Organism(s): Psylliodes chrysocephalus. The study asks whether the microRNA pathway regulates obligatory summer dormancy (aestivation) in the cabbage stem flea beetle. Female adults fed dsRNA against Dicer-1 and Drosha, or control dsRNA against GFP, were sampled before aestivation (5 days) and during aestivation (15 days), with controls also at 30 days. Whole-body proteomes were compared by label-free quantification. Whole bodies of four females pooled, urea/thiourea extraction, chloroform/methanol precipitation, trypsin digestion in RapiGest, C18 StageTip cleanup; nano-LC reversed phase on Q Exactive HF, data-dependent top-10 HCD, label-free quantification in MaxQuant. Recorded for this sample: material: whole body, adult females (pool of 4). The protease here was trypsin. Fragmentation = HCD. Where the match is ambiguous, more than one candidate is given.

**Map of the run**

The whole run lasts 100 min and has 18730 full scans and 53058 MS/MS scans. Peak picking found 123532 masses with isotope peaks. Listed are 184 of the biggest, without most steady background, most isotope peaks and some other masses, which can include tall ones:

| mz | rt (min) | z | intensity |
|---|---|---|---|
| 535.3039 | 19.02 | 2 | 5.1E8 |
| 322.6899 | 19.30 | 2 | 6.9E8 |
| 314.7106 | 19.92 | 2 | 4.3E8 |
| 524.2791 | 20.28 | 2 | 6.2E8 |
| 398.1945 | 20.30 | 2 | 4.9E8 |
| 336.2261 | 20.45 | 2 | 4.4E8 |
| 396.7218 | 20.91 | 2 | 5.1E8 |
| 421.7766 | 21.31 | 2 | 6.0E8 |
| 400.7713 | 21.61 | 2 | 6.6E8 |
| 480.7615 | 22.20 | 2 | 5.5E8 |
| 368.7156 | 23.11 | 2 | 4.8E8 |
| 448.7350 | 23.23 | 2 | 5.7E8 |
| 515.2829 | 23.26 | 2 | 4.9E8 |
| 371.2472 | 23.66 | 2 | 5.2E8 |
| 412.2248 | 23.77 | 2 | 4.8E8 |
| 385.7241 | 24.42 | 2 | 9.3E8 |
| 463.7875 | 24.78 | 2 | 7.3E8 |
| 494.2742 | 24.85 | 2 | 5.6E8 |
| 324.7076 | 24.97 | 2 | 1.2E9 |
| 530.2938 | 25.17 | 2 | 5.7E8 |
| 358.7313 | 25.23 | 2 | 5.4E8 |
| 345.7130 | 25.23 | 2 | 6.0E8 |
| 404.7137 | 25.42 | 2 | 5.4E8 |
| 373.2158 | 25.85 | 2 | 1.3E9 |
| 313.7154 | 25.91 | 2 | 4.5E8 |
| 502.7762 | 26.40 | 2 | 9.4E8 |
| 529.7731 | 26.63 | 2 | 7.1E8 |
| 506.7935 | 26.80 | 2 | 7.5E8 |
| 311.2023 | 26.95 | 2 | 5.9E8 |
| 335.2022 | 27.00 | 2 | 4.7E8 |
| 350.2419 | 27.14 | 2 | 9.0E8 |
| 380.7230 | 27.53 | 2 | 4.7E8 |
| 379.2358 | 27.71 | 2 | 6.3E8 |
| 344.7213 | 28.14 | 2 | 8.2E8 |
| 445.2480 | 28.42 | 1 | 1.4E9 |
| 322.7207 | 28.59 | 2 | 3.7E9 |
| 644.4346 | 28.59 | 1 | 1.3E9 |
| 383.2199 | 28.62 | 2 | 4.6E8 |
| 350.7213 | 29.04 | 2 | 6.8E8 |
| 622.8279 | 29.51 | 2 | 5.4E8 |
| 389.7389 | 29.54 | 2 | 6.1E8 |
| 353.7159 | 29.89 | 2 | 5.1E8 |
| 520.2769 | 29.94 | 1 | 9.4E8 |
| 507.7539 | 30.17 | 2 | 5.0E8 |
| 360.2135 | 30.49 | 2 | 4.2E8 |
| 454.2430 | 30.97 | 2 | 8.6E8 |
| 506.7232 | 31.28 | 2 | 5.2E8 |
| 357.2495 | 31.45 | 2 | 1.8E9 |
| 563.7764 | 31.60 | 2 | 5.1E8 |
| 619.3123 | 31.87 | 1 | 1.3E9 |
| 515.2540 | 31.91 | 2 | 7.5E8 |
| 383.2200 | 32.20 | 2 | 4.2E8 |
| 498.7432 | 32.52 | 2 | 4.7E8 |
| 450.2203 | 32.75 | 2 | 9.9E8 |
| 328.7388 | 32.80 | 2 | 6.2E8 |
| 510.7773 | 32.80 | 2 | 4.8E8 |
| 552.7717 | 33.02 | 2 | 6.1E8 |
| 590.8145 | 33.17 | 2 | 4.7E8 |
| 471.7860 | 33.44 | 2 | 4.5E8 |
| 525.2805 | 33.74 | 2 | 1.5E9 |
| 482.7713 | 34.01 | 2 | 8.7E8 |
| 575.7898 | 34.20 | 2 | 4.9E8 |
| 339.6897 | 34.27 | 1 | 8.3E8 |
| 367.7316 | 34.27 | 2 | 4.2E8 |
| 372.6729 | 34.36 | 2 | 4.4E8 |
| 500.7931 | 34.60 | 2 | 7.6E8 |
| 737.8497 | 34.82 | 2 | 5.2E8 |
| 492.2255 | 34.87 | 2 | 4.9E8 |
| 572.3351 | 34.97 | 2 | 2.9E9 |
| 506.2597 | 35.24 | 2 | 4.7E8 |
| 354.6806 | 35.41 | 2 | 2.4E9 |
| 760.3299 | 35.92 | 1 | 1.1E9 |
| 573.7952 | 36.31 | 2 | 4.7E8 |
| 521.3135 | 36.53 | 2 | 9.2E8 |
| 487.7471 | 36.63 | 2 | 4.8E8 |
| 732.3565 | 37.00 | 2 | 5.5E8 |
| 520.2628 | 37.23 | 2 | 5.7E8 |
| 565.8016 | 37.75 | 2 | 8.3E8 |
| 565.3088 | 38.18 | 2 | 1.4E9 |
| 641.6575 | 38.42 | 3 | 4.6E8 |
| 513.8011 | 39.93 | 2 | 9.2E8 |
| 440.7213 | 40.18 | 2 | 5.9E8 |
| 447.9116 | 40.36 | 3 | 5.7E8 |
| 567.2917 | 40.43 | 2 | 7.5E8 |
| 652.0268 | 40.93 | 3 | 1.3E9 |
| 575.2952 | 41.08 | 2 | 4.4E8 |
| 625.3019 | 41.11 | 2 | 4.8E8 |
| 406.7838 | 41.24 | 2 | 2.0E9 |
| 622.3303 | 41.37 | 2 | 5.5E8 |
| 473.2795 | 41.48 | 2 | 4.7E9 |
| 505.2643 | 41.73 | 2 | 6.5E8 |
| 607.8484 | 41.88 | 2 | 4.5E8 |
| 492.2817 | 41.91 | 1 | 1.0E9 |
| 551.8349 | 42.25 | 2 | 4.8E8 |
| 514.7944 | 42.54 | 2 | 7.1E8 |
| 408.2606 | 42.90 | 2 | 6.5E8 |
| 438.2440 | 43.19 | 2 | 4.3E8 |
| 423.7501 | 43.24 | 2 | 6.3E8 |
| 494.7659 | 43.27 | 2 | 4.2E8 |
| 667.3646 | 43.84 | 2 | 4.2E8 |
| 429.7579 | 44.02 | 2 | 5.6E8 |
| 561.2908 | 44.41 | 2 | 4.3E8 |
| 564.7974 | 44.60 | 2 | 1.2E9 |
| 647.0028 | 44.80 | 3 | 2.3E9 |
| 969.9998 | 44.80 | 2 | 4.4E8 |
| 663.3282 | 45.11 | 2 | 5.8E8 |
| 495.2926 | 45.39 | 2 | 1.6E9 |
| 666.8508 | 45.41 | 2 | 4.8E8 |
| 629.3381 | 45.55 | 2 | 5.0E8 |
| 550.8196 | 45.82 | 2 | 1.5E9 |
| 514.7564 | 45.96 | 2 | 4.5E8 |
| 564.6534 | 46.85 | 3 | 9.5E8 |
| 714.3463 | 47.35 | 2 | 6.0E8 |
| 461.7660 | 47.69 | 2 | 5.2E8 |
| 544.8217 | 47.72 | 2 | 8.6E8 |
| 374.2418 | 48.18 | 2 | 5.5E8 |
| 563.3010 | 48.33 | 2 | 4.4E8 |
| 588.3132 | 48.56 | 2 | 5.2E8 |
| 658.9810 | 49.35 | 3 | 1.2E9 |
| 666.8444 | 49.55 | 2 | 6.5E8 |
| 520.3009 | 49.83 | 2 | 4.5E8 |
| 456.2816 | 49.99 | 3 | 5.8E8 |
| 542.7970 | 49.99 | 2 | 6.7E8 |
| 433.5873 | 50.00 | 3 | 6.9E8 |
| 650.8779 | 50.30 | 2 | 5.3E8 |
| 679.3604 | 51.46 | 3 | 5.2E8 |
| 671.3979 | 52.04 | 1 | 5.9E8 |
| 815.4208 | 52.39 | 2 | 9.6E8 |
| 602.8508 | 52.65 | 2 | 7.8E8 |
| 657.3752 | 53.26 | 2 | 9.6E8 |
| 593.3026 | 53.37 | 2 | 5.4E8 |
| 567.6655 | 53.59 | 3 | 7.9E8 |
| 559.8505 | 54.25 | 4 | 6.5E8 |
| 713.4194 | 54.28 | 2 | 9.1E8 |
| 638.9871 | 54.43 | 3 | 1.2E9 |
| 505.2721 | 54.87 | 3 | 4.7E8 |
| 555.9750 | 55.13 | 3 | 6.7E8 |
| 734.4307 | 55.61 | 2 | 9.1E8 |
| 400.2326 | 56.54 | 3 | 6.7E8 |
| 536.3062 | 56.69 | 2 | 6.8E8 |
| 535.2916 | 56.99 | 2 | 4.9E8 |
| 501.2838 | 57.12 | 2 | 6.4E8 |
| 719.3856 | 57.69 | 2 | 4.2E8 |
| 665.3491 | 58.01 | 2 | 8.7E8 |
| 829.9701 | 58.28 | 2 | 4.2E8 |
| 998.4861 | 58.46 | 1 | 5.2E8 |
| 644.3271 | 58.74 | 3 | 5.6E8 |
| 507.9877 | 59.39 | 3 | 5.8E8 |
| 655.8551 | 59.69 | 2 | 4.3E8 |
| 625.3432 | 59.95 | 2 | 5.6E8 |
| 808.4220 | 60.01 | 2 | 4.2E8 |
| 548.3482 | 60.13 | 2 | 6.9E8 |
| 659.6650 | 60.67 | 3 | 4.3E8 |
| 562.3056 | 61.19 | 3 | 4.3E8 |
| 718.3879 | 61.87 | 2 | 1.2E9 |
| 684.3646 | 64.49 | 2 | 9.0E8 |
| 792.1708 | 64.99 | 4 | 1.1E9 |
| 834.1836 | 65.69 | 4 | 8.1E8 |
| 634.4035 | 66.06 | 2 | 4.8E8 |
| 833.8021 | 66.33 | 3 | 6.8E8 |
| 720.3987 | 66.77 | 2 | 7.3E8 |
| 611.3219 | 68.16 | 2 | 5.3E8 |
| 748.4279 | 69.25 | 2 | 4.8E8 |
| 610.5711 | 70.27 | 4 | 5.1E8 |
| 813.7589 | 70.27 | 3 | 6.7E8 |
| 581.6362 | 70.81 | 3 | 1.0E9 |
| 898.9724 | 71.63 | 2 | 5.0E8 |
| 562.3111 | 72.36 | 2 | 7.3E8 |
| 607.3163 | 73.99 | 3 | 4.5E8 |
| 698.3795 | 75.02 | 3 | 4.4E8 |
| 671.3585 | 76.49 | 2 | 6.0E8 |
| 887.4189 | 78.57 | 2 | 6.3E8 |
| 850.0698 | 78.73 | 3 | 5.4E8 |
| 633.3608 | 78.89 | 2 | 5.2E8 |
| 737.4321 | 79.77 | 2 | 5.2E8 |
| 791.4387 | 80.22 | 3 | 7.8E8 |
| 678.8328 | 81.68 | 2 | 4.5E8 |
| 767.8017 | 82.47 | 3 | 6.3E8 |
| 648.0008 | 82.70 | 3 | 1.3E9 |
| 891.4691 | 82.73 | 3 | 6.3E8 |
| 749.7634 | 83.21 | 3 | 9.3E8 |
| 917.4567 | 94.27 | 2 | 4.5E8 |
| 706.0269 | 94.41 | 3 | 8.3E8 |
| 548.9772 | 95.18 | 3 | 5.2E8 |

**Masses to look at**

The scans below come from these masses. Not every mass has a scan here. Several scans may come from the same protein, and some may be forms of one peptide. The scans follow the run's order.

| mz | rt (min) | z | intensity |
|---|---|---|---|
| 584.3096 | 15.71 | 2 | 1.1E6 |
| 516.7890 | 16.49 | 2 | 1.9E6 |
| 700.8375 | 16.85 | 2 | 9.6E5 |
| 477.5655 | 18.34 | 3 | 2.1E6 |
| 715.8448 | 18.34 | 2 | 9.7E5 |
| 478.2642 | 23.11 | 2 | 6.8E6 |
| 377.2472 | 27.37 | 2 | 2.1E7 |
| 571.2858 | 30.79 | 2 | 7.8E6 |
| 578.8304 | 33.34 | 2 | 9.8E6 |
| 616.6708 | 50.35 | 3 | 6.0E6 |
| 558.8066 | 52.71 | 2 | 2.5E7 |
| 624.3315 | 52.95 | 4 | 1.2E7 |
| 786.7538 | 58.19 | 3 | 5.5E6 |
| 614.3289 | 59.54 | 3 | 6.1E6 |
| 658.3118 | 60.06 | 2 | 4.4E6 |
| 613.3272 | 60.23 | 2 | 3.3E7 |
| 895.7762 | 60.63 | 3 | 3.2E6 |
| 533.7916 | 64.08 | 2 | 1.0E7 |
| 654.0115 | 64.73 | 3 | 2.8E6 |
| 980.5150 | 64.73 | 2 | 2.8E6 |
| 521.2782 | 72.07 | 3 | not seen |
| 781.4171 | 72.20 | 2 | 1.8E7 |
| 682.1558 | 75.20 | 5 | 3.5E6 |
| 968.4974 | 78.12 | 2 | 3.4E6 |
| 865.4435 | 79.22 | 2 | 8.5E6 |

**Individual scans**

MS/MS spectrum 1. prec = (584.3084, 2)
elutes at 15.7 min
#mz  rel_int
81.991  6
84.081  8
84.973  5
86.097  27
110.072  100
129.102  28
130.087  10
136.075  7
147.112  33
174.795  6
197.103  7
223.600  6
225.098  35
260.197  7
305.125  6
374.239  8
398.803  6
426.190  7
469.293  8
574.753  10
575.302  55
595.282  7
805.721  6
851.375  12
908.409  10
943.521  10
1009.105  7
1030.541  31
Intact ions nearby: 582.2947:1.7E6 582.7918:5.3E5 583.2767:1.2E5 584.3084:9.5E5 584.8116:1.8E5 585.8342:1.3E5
Best candidate: HSELQQANLK, probability 0.99
Source protein: Coatomer subunit beta' (PSYICH_LOCUS5476, A0A9P0CRC7)
Peak identities:
110.07  imm(H)
575.30  p-H2O 2+
225.10  b2
147.11  y1
1030.54  y9
129.10  y1-H2O
86.10  imm(L/I)
943.52  y8
130.09  y1-NH3
84.08  imm(K-NH3)
374.24  y3
595.28  b5
260.20  y2
197.10  a2

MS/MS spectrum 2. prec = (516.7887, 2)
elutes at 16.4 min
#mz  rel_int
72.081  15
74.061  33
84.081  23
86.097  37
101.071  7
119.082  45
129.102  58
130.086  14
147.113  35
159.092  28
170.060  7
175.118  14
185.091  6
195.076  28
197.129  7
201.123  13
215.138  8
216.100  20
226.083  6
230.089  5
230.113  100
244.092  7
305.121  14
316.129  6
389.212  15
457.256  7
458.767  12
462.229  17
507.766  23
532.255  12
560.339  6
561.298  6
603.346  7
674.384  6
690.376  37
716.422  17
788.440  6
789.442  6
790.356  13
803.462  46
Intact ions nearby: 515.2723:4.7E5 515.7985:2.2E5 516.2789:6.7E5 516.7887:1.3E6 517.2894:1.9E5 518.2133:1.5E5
Best candidate: TQLSTINQK, probability 0.99
Source protein: Coatomer subunit beta' (PSYICH_LOCUS5476, A0A9P0CRC7)
Peak identities:
230.11  b2
129.10  y1-H2O
803.46  y7
690.38  y6
86.10  imm(L/I)
147.11  y1
74.06  a1
84.08  imm(K-NH3)
389.21  y3
130.09  y1-NH3
201.12  internal LS
215.14  internal TI
101.07  imm(Q)
197.13  internal TI-H2O
603.35  y5
457.26  y8-H2O 2+

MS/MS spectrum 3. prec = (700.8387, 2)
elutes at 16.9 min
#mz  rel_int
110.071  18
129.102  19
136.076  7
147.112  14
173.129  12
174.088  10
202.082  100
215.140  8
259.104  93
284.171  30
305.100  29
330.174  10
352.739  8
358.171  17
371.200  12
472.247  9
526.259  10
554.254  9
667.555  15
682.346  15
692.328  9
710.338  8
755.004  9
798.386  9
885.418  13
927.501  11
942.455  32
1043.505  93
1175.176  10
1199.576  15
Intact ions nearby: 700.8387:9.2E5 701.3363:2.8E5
Best candidate: NSGVTGSSSQYSVK, probability 0.95
Source protein: Coatomer subunit beta' (PSYICH_LOCUS5476, A0A9P0CRC7)
Peak identities:
202.08  b2
1043.51  y10
259.10  b3
942.46  y9
129.10  y1-H2O
358.17  b4
1199.58  y12
147.11  y1
885.42  y8
330.17  a4
174.09  a2
798.39  y7
692.33  p-NH3 2+
136.08  imm(Y)

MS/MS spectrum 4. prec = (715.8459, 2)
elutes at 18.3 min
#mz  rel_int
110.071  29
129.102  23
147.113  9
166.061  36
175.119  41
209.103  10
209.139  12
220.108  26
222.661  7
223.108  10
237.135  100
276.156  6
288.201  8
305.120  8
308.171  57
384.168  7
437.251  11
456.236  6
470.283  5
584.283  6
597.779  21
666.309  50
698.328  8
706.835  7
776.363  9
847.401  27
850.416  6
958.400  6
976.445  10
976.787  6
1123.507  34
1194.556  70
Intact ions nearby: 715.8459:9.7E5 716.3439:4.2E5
Best candidate: VHAFEAHSDYVR, probability 0.99
Source protein: Coatomer subunit beta' (PSYICH_LOCUS5476, A0A9P0CRC7)
Peak identities:
237.14  b2
1194.56  y10
308.17  b3
666.31  y11 2+
175.12  y1
1123.51  y9
110.07  imm(H)
847.40  y7
597.78  y10 2+
209.14  a2
437.25  y3
976.45  y8
209.10  internal HA
776.36  y6
706.84  p-H2O 2+
584.28  b5

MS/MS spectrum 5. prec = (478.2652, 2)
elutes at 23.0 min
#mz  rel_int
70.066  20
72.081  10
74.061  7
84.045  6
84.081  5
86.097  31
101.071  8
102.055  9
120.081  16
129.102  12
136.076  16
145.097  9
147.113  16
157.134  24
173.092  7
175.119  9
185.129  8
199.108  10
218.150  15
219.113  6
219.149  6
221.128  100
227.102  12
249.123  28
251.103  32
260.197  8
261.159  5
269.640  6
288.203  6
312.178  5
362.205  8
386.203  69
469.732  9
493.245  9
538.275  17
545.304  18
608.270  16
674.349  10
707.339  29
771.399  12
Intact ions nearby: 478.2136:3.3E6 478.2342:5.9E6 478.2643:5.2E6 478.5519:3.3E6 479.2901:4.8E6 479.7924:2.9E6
Best candidate: ALPEGAEIR, probability 0.85
Source protein: Coatomer subunit beta' (PSYICH_LOCUS5476, A0A9P0CRC7)
Peak identities:
386.20  y7 2+
86.10  imm(L/I)
157.13  a2
70.07  imm(P)
545.30  y5
771.40  y7
674.35  y6
175.12  y1
102.06  imm(E)
185.13  b2
288.20  y2
84.05  imm(E-H2O)
Likely interfering peptide: TFVDMSQK [z=2] - y1 147.11, b2 249.12, y3 362.21, y4 493.25, y5 608.27, y6 707.34

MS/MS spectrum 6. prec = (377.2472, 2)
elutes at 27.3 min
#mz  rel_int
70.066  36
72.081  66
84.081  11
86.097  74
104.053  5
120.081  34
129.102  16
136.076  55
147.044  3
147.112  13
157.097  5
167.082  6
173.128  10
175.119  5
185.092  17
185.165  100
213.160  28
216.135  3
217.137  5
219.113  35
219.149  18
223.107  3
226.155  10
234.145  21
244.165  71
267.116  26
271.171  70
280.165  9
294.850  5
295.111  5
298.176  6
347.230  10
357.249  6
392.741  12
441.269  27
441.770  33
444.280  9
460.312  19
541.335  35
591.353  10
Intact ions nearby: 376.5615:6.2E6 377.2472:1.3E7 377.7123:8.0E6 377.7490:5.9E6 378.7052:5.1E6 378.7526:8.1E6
Best candidate: VLPSIPK, probability 0.98
Source protein: Coatomer subunit beta' (PSYICH_LOCUS5476, A0A9P0CRC7)
Peak identities:
185.17  a2
86.10  imm(L/I)
244.17  y2
271.17  y5 2+
72.08  imm(V)
70.07  imm(P)
541.34  y5
213.16  b2
185.09  internal PS
129.10  y1-H2O
147.11  y1
84.08  imm(K-NH3)
226.16  y2-H2O
280.17  internal LPS-H2O
444.28  y4
167.08  internal PS-H2O
298.18  internal LPS
357.25  y3
157.10  internal PS-CO

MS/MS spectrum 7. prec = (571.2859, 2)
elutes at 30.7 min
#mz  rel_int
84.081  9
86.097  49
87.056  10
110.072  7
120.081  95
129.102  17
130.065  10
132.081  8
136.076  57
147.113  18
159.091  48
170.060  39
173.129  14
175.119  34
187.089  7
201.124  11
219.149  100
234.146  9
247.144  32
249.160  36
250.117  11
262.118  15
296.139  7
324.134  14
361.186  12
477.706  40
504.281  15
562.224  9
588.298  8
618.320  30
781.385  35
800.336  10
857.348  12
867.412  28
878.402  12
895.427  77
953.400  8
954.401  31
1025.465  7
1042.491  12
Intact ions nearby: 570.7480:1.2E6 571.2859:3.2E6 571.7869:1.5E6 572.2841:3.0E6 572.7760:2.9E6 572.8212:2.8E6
Best candidate: VFNYNTLDR, probability 0.99
Source protein: Coatomer subunit beta' (PSYICH_LOCUS5476, A0A9P0CRC7)
Peak identities:
219.15  a2
120.08  imm(F)
895.43  y7
136.08  imm(Y)
86.10  imm(L/I)
781.39  y6
175.12  y1
247.14  b2
618.32  y5
504.28  y4
262.12  internal FN
1042.49  y8
361.19  b3
878.40  y7-NH3
87.06  imm(N)
1025.47  y8-NH3

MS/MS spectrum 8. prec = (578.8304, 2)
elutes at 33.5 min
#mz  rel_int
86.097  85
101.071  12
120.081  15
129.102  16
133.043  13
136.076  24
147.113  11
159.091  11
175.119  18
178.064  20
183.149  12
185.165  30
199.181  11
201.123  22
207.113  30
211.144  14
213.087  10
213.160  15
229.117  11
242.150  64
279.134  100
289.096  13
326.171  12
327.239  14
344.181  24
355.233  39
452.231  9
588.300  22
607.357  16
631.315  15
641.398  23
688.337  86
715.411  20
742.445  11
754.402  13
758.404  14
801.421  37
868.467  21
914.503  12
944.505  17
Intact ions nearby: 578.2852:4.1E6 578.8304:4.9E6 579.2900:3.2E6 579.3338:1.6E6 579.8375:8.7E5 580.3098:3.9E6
Best candidate: ETLATPAVGIGK, probability 0.85
Source protein: Transketolase-like pyrimidine-binding domain-containing protein (PSYICH_LOCUS10474, A0A9P0GGA5)
Peak identities:
86.10  imm(L/I)
344.18  b3
641.40  y7
129.10  y1-H2O
326.17  b3-H2O
147.11  y1
742.45  y8
213.09  b2-H2O

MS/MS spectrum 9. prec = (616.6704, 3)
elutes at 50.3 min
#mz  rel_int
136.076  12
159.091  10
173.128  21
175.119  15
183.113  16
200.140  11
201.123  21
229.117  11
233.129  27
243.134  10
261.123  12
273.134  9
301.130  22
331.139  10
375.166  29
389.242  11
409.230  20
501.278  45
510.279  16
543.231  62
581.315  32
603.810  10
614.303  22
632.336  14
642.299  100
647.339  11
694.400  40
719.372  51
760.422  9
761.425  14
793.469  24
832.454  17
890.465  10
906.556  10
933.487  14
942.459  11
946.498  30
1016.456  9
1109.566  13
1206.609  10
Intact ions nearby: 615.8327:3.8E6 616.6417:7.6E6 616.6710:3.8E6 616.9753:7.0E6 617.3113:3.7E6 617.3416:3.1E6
Best candidate: LSAGENIEQIVLATPHR, probability 0.99
Source protein: Transketolase-like pyrimidine-binding domain-containing protein (PSYICH_LOCUS10474, A0A9P0GGA5)
Peak identities:
694.40  y6
581.32  y5
793.47  y7
173.13  a2
201.12  b2
409.23  y3
183.11  b2-H2O
510.28  y4
175.12  y1
942.46  b9
906.56  y8
760.42  y13 2+

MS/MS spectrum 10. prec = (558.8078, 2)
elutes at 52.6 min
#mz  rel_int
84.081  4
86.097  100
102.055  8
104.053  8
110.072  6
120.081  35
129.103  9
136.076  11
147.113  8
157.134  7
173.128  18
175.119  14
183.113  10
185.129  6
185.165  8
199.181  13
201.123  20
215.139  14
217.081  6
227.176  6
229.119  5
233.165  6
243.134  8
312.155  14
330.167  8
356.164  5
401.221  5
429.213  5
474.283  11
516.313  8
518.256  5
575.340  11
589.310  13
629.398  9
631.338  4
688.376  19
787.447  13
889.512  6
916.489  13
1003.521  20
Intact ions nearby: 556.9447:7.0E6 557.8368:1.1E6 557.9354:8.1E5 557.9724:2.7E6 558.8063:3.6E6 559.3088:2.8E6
Best candidate: ISEVVDLWR, probability 0.99
Source protein: Coatomer subunit beta' (PSYICH_LOCUS5476, A0A9P0CRC7)
Peak identities:
86.10  imm(L/I)
1003.52  y8
201.12  b2
688.38  y5
173.13  a2
312.16  b3-H2O
175.12  y1
916.49  y7
589.31  y4
787.45  y6
474.28  y3
183.11  b2-H2O
102.06  imm(E)
330.17  b3
217.08  internal SE
229.12  internal EV

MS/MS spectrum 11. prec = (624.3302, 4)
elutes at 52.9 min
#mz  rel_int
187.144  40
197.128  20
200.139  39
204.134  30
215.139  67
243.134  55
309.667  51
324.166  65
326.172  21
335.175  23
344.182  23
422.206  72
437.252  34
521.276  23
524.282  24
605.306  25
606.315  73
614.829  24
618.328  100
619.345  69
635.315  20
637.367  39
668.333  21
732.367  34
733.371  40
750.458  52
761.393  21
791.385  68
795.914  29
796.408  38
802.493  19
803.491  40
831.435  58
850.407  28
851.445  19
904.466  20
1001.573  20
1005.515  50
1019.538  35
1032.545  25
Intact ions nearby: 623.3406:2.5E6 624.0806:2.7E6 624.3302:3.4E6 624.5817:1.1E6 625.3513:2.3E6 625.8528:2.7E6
Best candidate: SVHISLLYNPSHLEAVNPVSMGK with an M+2 precursor, probability 0.95 or SVHISLLYN[Deamidated]PSHLEAVNPVSMGK with an M+1 precursor, probability 0.05
Source protein: Transketolase-like pyrimidine-binding domain-containing protein (PSYICH_LOCUS10474, A0A9P0GGA5)
Peak identities (best match):
618.33  y6
606.32  b11 2+
422.21  y4
619.35  b6-H2O
215.14  internal LE-CO
324.17  b3
831.44  y8
243.13  internal LE
750.46  b7
309.67  y6 2+
733.37  y14 2+
637.37  b6
1019.54  y19-H2O 2+
437.25  b4
732.37  y7
204.13  y2
795.91  b14 2+
524.28  b5
335.18  y3
521.28  y5
635.32  internal PSHLEA
197.13  internal PV

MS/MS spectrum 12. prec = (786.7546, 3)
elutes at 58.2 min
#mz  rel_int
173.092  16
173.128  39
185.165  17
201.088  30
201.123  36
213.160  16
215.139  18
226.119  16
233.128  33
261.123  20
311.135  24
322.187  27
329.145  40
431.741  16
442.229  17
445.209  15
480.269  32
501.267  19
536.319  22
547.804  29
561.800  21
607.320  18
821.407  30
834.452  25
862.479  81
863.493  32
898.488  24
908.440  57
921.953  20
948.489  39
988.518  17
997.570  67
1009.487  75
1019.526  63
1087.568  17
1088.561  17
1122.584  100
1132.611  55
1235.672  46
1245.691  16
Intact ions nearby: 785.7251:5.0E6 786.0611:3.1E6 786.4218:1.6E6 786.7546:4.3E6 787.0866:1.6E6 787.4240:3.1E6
Best candidate: SIVVHPTQPYILTSSDDMLIK with an M+1 precursor, probability 0.90
Source protein: Coatomer subunit beta' (PSYICH_LOCUS5476, A0A9P0CRC7)
Peak identities:
1122.58  b10
862.48  b8
1009.49  y9
908.44  y8
1235.67  b11
173.13  a2
201.12  b2
233.13  internal PY-CO
480.27  b9 2+
821.41  y7
536.32  b5
561.80  b10 2+
261.12  internal PY
215.14  internal LT
185.17  internal IV-CO
431.74  b8 2+
226.12  internal QP
213.16  internal IV

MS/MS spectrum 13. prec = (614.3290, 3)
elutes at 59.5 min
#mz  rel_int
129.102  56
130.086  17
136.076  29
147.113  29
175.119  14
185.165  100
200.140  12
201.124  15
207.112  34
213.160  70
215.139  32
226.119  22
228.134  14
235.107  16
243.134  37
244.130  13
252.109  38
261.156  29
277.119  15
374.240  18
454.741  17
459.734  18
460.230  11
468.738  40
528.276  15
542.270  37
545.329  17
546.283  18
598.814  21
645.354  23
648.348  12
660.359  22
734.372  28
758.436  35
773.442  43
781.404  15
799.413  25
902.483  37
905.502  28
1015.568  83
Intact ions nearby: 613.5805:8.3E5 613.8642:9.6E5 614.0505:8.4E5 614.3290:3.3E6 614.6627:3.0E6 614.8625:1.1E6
Best candidate: HNLSFLSHFLVGDLNK, probability 0.99
Source protein: Coatomer subunit beta' (PSYICH_LOCUS5476, A0A9P0CRC7)
Peak identities:
185.17  internal LV-CO
213.16  internal LV
129.10  y1-H2O
468.74  b8 2+
252.11  b2
542.27  b9 2+
758.44  y7
207.11  internal SF-CO
261.16  y2
147.11  y1
905.50  y8
734.37  b13 2+
799.41  b7
645.35  y6
598.81  b10 2+
546.28  y5
374.24  y3
459.73  b8-H2O 2+
130.09  y1-NH3
235.11  internal SF
781.40  b7-H2O
201.12  internal LS
528.28  y5-H2O
228.13  internal NL
244.13  y2-NH3
648.35  b11 2+
200.14  internal NL-CO

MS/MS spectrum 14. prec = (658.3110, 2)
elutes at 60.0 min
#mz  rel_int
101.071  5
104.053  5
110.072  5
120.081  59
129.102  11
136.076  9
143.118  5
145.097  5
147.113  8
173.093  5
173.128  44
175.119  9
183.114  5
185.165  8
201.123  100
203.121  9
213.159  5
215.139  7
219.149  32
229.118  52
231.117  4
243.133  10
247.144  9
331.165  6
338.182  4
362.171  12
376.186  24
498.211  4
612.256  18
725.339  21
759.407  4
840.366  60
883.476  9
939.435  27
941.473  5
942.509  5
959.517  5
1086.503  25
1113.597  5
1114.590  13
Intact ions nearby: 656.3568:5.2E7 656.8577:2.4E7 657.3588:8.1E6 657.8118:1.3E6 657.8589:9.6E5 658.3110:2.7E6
Best candidate: DIFVDINC[Carbamidomethyl]YR with an M+1 precursor, probability 0.99
Source protein: Transketolase-like pyrimidine-binding domain-containing protein (PSYICH_LOCUS10474, A0A9P0GGA5)
Peak identities:
201.12  a2
840.37  y6
120.08  imm(F)
229.12  b2
219.15  internal FV-CO
939.44  y7
1086.50  y8
376.19  b3
725.34  y5
612.26  y4
362.17  internal FVD
247.14  internal FV
175.12  y1
136.08  imm(Y)
498.21  y3
338.18  y2

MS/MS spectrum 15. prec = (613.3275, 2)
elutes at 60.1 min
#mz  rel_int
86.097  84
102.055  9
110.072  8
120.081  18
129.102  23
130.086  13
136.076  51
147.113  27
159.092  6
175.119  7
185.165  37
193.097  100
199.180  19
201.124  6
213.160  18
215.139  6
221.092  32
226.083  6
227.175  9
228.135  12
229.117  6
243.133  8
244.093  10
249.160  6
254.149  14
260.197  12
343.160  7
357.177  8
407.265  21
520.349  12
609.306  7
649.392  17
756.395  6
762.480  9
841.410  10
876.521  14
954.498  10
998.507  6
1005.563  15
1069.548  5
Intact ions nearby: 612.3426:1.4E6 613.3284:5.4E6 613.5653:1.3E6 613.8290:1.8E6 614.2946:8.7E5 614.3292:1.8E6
Best candidate: ASIIDFTVTMK, probability 0.90
Source protein: AAA+ ATPase domain-containing protein (PSYICH_LOCUS13829, A0A9P0D1X8)
Peak identities:
86.10  imm(L/I)
147.11  y1
129.10  y1-H2O
120.08  imm(F)
254.15  b3-H2O
130.09  y1-NH3
841.41  y7
954.50  y8

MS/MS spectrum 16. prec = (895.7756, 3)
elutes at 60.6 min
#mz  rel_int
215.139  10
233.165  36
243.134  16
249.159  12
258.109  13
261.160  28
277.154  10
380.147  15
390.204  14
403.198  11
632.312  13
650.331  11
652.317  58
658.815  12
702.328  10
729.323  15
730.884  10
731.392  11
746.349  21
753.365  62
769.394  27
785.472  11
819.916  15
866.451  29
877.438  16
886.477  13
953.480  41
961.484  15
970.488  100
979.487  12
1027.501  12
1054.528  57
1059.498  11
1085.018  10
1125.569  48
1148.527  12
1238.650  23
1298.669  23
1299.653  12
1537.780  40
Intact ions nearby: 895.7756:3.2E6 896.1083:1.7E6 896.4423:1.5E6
Best candidate: FLEQNNPGFTPAMLATSITPNHER, probability 0.99
Source protein: Coatomer subunit beta' (PSYICH_LOCUS5476, A0A9P0CRC7)
Peak identities:
970.49  y18 2+
753.37  y6
652.32  y5
1054.53  y9
1125.57  y10
953.48  y8
1537.78  y14
233.17  a2
866.45  y7
261.16  b2
769.39  y14 2+
1238.65  y11
746.35  b6
243.13  internal LE
729.32  b6-NH3
961.48  y18-H2O 2+
819.92  y15 2+
390.20  b3
258.11  internal EQ
1148.53  b10
403.20  internal PGFT
215.14  internal IT

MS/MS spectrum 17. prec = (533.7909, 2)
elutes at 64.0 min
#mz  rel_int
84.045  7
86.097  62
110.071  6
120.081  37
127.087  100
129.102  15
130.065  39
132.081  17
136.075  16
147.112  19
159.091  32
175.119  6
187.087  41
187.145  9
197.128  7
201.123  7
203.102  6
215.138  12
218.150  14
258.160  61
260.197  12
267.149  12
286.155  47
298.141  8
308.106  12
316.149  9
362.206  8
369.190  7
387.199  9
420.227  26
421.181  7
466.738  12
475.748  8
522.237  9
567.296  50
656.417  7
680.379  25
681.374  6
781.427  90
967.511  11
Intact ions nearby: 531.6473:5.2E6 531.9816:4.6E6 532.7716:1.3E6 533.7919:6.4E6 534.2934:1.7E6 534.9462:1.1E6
Best candidate: VWTIFC[Carbamidomethyl]LK, probability 0.99
Source protein: Coatomer subunit beta' (PSYICH_LOCUS5476, A0A9P0CRC7)
Peak identities:
781.43  y6
86.10  imm(L/I)
258.16  a2
567.30  y4
286.16  b2
120.08  imm(F)
159.09  imm(W)
420.23  y3
680.38  y5
147.11  y1
129.10  y1-H2O
260.20  y2
308.11  internal FC[Carbamidomethyl]
215.14  internal TI
967.51  y7
387.20  b3
187.15  internal TI-CO
522.24  internal TIFC[Carbamidomethyl]
475.75  y7-NH3 2+
362.21  internal TIF
369.19  b3-H2O
197.13  internal TI-H2O

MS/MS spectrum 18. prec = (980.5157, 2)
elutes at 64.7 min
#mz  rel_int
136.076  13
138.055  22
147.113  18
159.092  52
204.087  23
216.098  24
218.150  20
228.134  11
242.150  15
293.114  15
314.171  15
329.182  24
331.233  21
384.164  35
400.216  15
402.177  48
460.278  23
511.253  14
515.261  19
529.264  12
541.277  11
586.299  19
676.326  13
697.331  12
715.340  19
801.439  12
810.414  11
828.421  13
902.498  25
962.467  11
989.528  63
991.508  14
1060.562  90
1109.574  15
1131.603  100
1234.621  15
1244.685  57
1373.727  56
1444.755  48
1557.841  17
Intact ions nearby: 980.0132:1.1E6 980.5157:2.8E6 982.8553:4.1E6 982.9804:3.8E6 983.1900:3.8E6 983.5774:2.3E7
Best candidate: WSQLAELAASTNNLELAK with an M+1 precursor, probability 0.98
Source protein: Coatomer subunit beta' (PSYICH_LOCUS5476, A0A9P0CRC7)
Peak identities:
1131.60  y11
1060.56  y10
989.53  y9
1244.69  y12
1373.73  y13
159.09  imm(W)
1444.76  y14
402.18  b3
384.16  b3-H2O
902.50  y8
329.18  internal SQL
216.10  internal SQ
460.28  y4
331.23  y3
218.15  y2
586.30  b5
715.34  b6
515.26  b4
147.11  y1
1557.84  y15
400.22  internal SQLA
242.15  internal QL
314.17  internal LAE
828.42  b7
801.44  y7
697.33  b6-H2O
228.13  internal NL
810.41  b7-H2O

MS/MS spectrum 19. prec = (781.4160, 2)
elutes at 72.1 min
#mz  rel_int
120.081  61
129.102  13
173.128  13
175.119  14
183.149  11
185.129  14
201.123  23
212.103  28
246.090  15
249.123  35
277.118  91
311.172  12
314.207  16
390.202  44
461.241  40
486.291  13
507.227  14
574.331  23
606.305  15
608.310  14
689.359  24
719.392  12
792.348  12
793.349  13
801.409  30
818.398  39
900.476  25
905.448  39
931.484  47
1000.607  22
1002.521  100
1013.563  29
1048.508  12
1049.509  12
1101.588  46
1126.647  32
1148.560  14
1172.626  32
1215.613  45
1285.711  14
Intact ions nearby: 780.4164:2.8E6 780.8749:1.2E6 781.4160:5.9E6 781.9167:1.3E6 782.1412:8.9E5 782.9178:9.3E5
Best candidate: FELAVALEDLNTAR, probability 0.99
Source protein: Coatomer subunit beta' (PSYICH_LOCUS5476, A0A9P0CRC7)
Peak identities:
1002.52  y9
277.12  b2
120.08  imm(F)
931.48  y8
1101.59  b10
390.20  b3
461.24  b4
818.40  y7
249.12  a2
1172.63  y11
689.36  y6
574.33  y5
185.13  internal LA
175.12  y1
1285.71  y12

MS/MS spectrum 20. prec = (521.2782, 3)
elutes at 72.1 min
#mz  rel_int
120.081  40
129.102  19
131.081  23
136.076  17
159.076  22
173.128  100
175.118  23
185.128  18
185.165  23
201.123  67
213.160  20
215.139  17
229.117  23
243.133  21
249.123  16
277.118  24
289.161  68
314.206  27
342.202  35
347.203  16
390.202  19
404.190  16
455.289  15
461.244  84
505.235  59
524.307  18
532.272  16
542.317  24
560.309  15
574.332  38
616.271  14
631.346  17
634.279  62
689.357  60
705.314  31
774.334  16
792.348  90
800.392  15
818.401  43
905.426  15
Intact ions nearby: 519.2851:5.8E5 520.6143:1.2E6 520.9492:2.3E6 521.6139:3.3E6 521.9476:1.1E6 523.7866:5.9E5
Same neutral mass as scan 19, in a different charge state and at about the same time. Shared peaks include scan 19's b2, b3, b4, y1, y5, y6 and y7.
Best candidate: FELAVALEDLNTAR, probability 0.99
Source protein: Coatomer subunit beta' (PSYICH_LOCUS5476, A0A9P0CRC7)
Peak identities:
461.24  b4
689.36  y6
818.40  y7
120.08  imm(F)
574.33  y5
277.12  b2
175.12  y1
390.20  b3
631.35  b6
347.20  y3
249.12  a2
560.31  b5
800.39  y7-H2O

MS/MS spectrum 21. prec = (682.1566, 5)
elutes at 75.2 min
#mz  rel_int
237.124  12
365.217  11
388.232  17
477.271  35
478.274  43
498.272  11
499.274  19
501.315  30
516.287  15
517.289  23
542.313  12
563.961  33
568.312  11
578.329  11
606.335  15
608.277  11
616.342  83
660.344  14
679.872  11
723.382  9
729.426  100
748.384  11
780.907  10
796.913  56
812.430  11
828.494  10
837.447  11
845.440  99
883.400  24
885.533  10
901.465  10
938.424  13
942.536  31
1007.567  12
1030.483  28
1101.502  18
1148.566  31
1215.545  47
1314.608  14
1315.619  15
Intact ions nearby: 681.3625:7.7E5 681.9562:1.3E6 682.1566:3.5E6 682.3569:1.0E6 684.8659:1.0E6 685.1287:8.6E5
Best candidate: QNVVDTEWELEEFVAKSLSKINDIDNVIR with an M+3 precursor, probability 0.60
Source protein: AAA+ ATPase domain-containing protein (PSYICH_LOCUS13829, A0A9P0D1X8), if the peptide is right
Peak identities:
729.43  y6
616.34  y5
501.32  y4
365.22  y6 2+

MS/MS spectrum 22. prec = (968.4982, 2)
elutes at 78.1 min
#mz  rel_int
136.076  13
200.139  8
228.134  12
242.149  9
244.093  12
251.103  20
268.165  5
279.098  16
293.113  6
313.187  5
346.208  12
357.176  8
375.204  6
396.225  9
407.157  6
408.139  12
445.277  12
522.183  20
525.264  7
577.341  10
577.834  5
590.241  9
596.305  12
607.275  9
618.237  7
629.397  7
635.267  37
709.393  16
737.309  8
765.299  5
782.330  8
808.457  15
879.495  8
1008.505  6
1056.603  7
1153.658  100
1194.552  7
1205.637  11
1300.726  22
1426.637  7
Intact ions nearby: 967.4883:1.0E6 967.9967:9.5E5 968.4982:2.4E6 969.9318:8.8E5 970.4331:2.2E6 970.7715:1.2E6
Best candidate: DYENLFPGLQEAIVAQK with an M+1 precursor, probability 0.99
Source protein: Coatomer subunit beta' (PSYICH_LOCUS5476, A0A9P0CRC7)
Peak identities:
1153.66  y11
635.27  b5
1300.73  y12
522.18  b4
251.10  a2
279.10  b2
136.08  imm(Y)
408.14  b3
445.28  y4
596.31  internal PGLQEA
244.09  internal EN
228.13  internal NL
346.21  y3
242.15  internal LQ
607.28  a5
396.23  internal PGLQ
357.18  internal ENL
200.14  internal NL-CO
782.33  b6
618.24  b5-NH3
1056.60  y10
525.26  internal PGLQE
629.40  y6
375.20  internal NLF
407.16  internal YEN
293.11  internal YE
268.17  internal PGL

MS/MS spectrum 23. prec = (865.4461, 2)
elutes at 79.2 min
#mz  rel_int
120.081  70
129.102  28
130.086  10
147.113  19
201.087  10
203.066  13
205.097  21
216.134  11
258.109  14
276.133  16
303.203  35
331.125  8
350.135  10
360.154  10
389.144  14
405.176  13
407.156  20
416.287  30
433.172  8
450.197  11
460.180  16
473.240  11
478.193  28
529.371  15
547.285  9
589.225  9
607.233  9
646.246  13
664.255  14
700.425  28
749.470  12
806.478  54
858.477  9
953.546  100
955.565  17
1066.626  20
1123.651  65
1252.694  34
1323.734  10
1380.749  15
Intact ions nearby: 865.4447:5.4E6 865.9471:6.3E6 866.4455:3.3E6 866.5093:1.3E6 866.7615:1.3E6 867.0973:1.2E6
Best candidate: SDFGAEGIFGGYLLGVK, probability 0.99
Source protein: Coatomer subunit beta' (PSYICH_LOCUS5476, A0A9P0CRC7)
Peak identities:
953.55  y9
120.08  imm(F)
1123.65  y11
806.48  y8
303.20  y3
1252.69  y12
416.29  y4
129.10  y1-H2O
478.19  b5
205.10  internal FG
407.16  b4
1066.63  y10
147.11  y1
276.13  internal FGA
460.18  b5-H2O
529.37  y5
1380.75  y14
664.26  b7
258.11  internal GAE
389.14  b4-H2O
203.07  b2
405.18  internal FGAE
646.25  b7-H2O
450.20  a5
350.14  b3
1323.73  y13
201.09  internal AE
130.09  y1-NH3
589.23  b6-H2O
607.23  b6

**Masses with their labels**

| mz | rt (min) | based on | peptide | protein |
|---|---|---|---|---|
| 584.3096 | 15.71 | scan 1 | HSELQQANLK | Coatomer subunit beta' (A0A9P0CRC7) |
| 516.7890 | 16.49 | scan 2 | TQLSTINQK | Coatomer subunit beta' (A0A9P0CRC7) |
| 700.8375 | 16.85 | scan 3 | NSGVTGSSSQYSVK | Coatomer subunit beta' (A0A9P0CRC7) |
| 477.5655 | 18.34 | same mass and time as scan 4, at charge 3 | VHAFEAHSDYVR | Coatomer subunit beta' (A0A9P0CRC7) |
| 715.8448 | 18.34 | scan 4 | VHAFEAHSDYVR | Coatomer subunit beta' (A0A9P0CRC7) |
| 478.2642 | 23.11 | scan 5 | ALPEGAEIR | Coatomer subunit beta' (A0A9P0CRC7) |
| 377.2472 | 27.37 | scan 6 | VLPSIPK | Coatomer subunit beta' (A0A9P0CRC7) |
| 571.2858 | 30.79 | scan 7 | VFNYNTLDR | Coatomer subunit beta' (A0A9P0CRC7) |
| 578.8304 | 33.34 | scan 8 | ETLATPAVGIGK | Transketolase-like pyrimidine-binding domain-containing protein (A0A9P0GGA5) |
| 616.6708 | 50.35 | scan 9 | LSAGENIEQIVLATPHR | Transketolase-like pyrimidine-binding domain-containing protein (A0A9P0GGA5) |
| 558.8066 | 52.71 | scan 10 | ISEVVDLWR | Coatomer subunit beta' (A0A9P0CRC7) |
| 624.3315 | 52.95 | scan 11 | SVHISLLYNPSHLEAVNPVSMGK with an M+2 precursor | Transketolase-like pyrimidine-binding domain-containing protein (A0A9P0GGA5) |
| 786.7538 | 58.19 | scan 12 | SIVVHPTQPYILTSSDDMLIK with an M+1 precursor | Coatomer subunit beta' (A0A9P0CRC7) |
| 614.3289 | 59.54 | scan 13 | HNLSFLSHFLVGDLNK | Coatomer subunit beta' (A0A9P0CRC7) |
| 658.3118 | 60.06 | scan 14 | DIFVDINC[Carbamidomethyl]YR with an M+1 precursor | Transketolase-like pyrimidine-binding domain-containing protein (A0A9P0GGA5) |
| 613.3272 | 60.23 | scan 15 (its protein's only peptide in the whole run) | ASIIDFTVTMK | AAA+ ATPase domain-containing protein (A0A9P0D1X8) (rests on one peptide) |
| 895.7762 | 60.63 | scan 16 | FLEQNNPGFTPAMLATSITPNHER | Coatomer subunit beta' (A0A9P0CRC7) |
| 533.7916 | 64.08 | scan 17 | VWTIFC[Carbamidomethyl]LK | Coatomer subunit beta' (A0A9P0CRC7) |
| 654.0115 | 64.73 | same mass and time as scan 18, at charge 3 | WSQLAELAASTNNLELAK with an M+1 precursor | Coatomer subunit beta' (A0A9P0CRC7) |
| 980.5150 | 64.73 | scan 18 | WSQLAELAASTNNLELAK with an M+1 precursor | Coatomer subunit beta' (A0A9P0CRC7) |
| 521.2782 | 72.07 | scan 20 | FELAVALEDLNTAR | Coatomer subunit beta' (A0A9P0CRC7) |
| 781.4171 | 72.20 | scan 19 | FELAVALEDLNTAR | Coatomer subunit beta' (A0A9P0CRC7) |
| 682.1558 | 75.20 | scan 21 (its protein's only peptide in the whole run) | QNVVDTEWELEEFVAKSLSKINDIDNVIR with an M+3 precursor (uncertain) | AAA+ ATPase domain-containing protein (A0A9P0D1X8), if the peptide is right (rests on one peptide) |
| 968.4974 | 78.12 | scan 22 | DYENLFPGLQEAIVAQK with an M+1 precursor | Coatomer subunit beta' (A0A9P0CRC7) |
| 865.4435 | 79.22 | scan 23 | SDFGAEGIFGGYLLGVK | Coatomer subunit beta' (A0A9P0CRC7) |

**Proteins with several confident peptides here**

- Scans 1, 2, 3, 4, 5, 6, 7, 10, 12, 13, 16, 17, 18, 19, 20, 22 and 23: 16 peptides of Coatomer subunit beta' (PSYICH_LOCUS5476, A0A9P0CRC7). These scans cover residues 83-124, 274-281, 320-338, 428-444, 610-616, 646-659, 671-688, 726-741, 767-784, 794-834 and 846-859 of its 906 residues.
- Scans 8, 9, 11 and 14: 4 peptides of Transketolase-like pyrimidine-binding domain-containing protein (PSYICH_LOCUS10474, A0A9P0GGA5). These scans cover residues 212-228, 281-303, 422-431 and 891-902 of its 918 residues.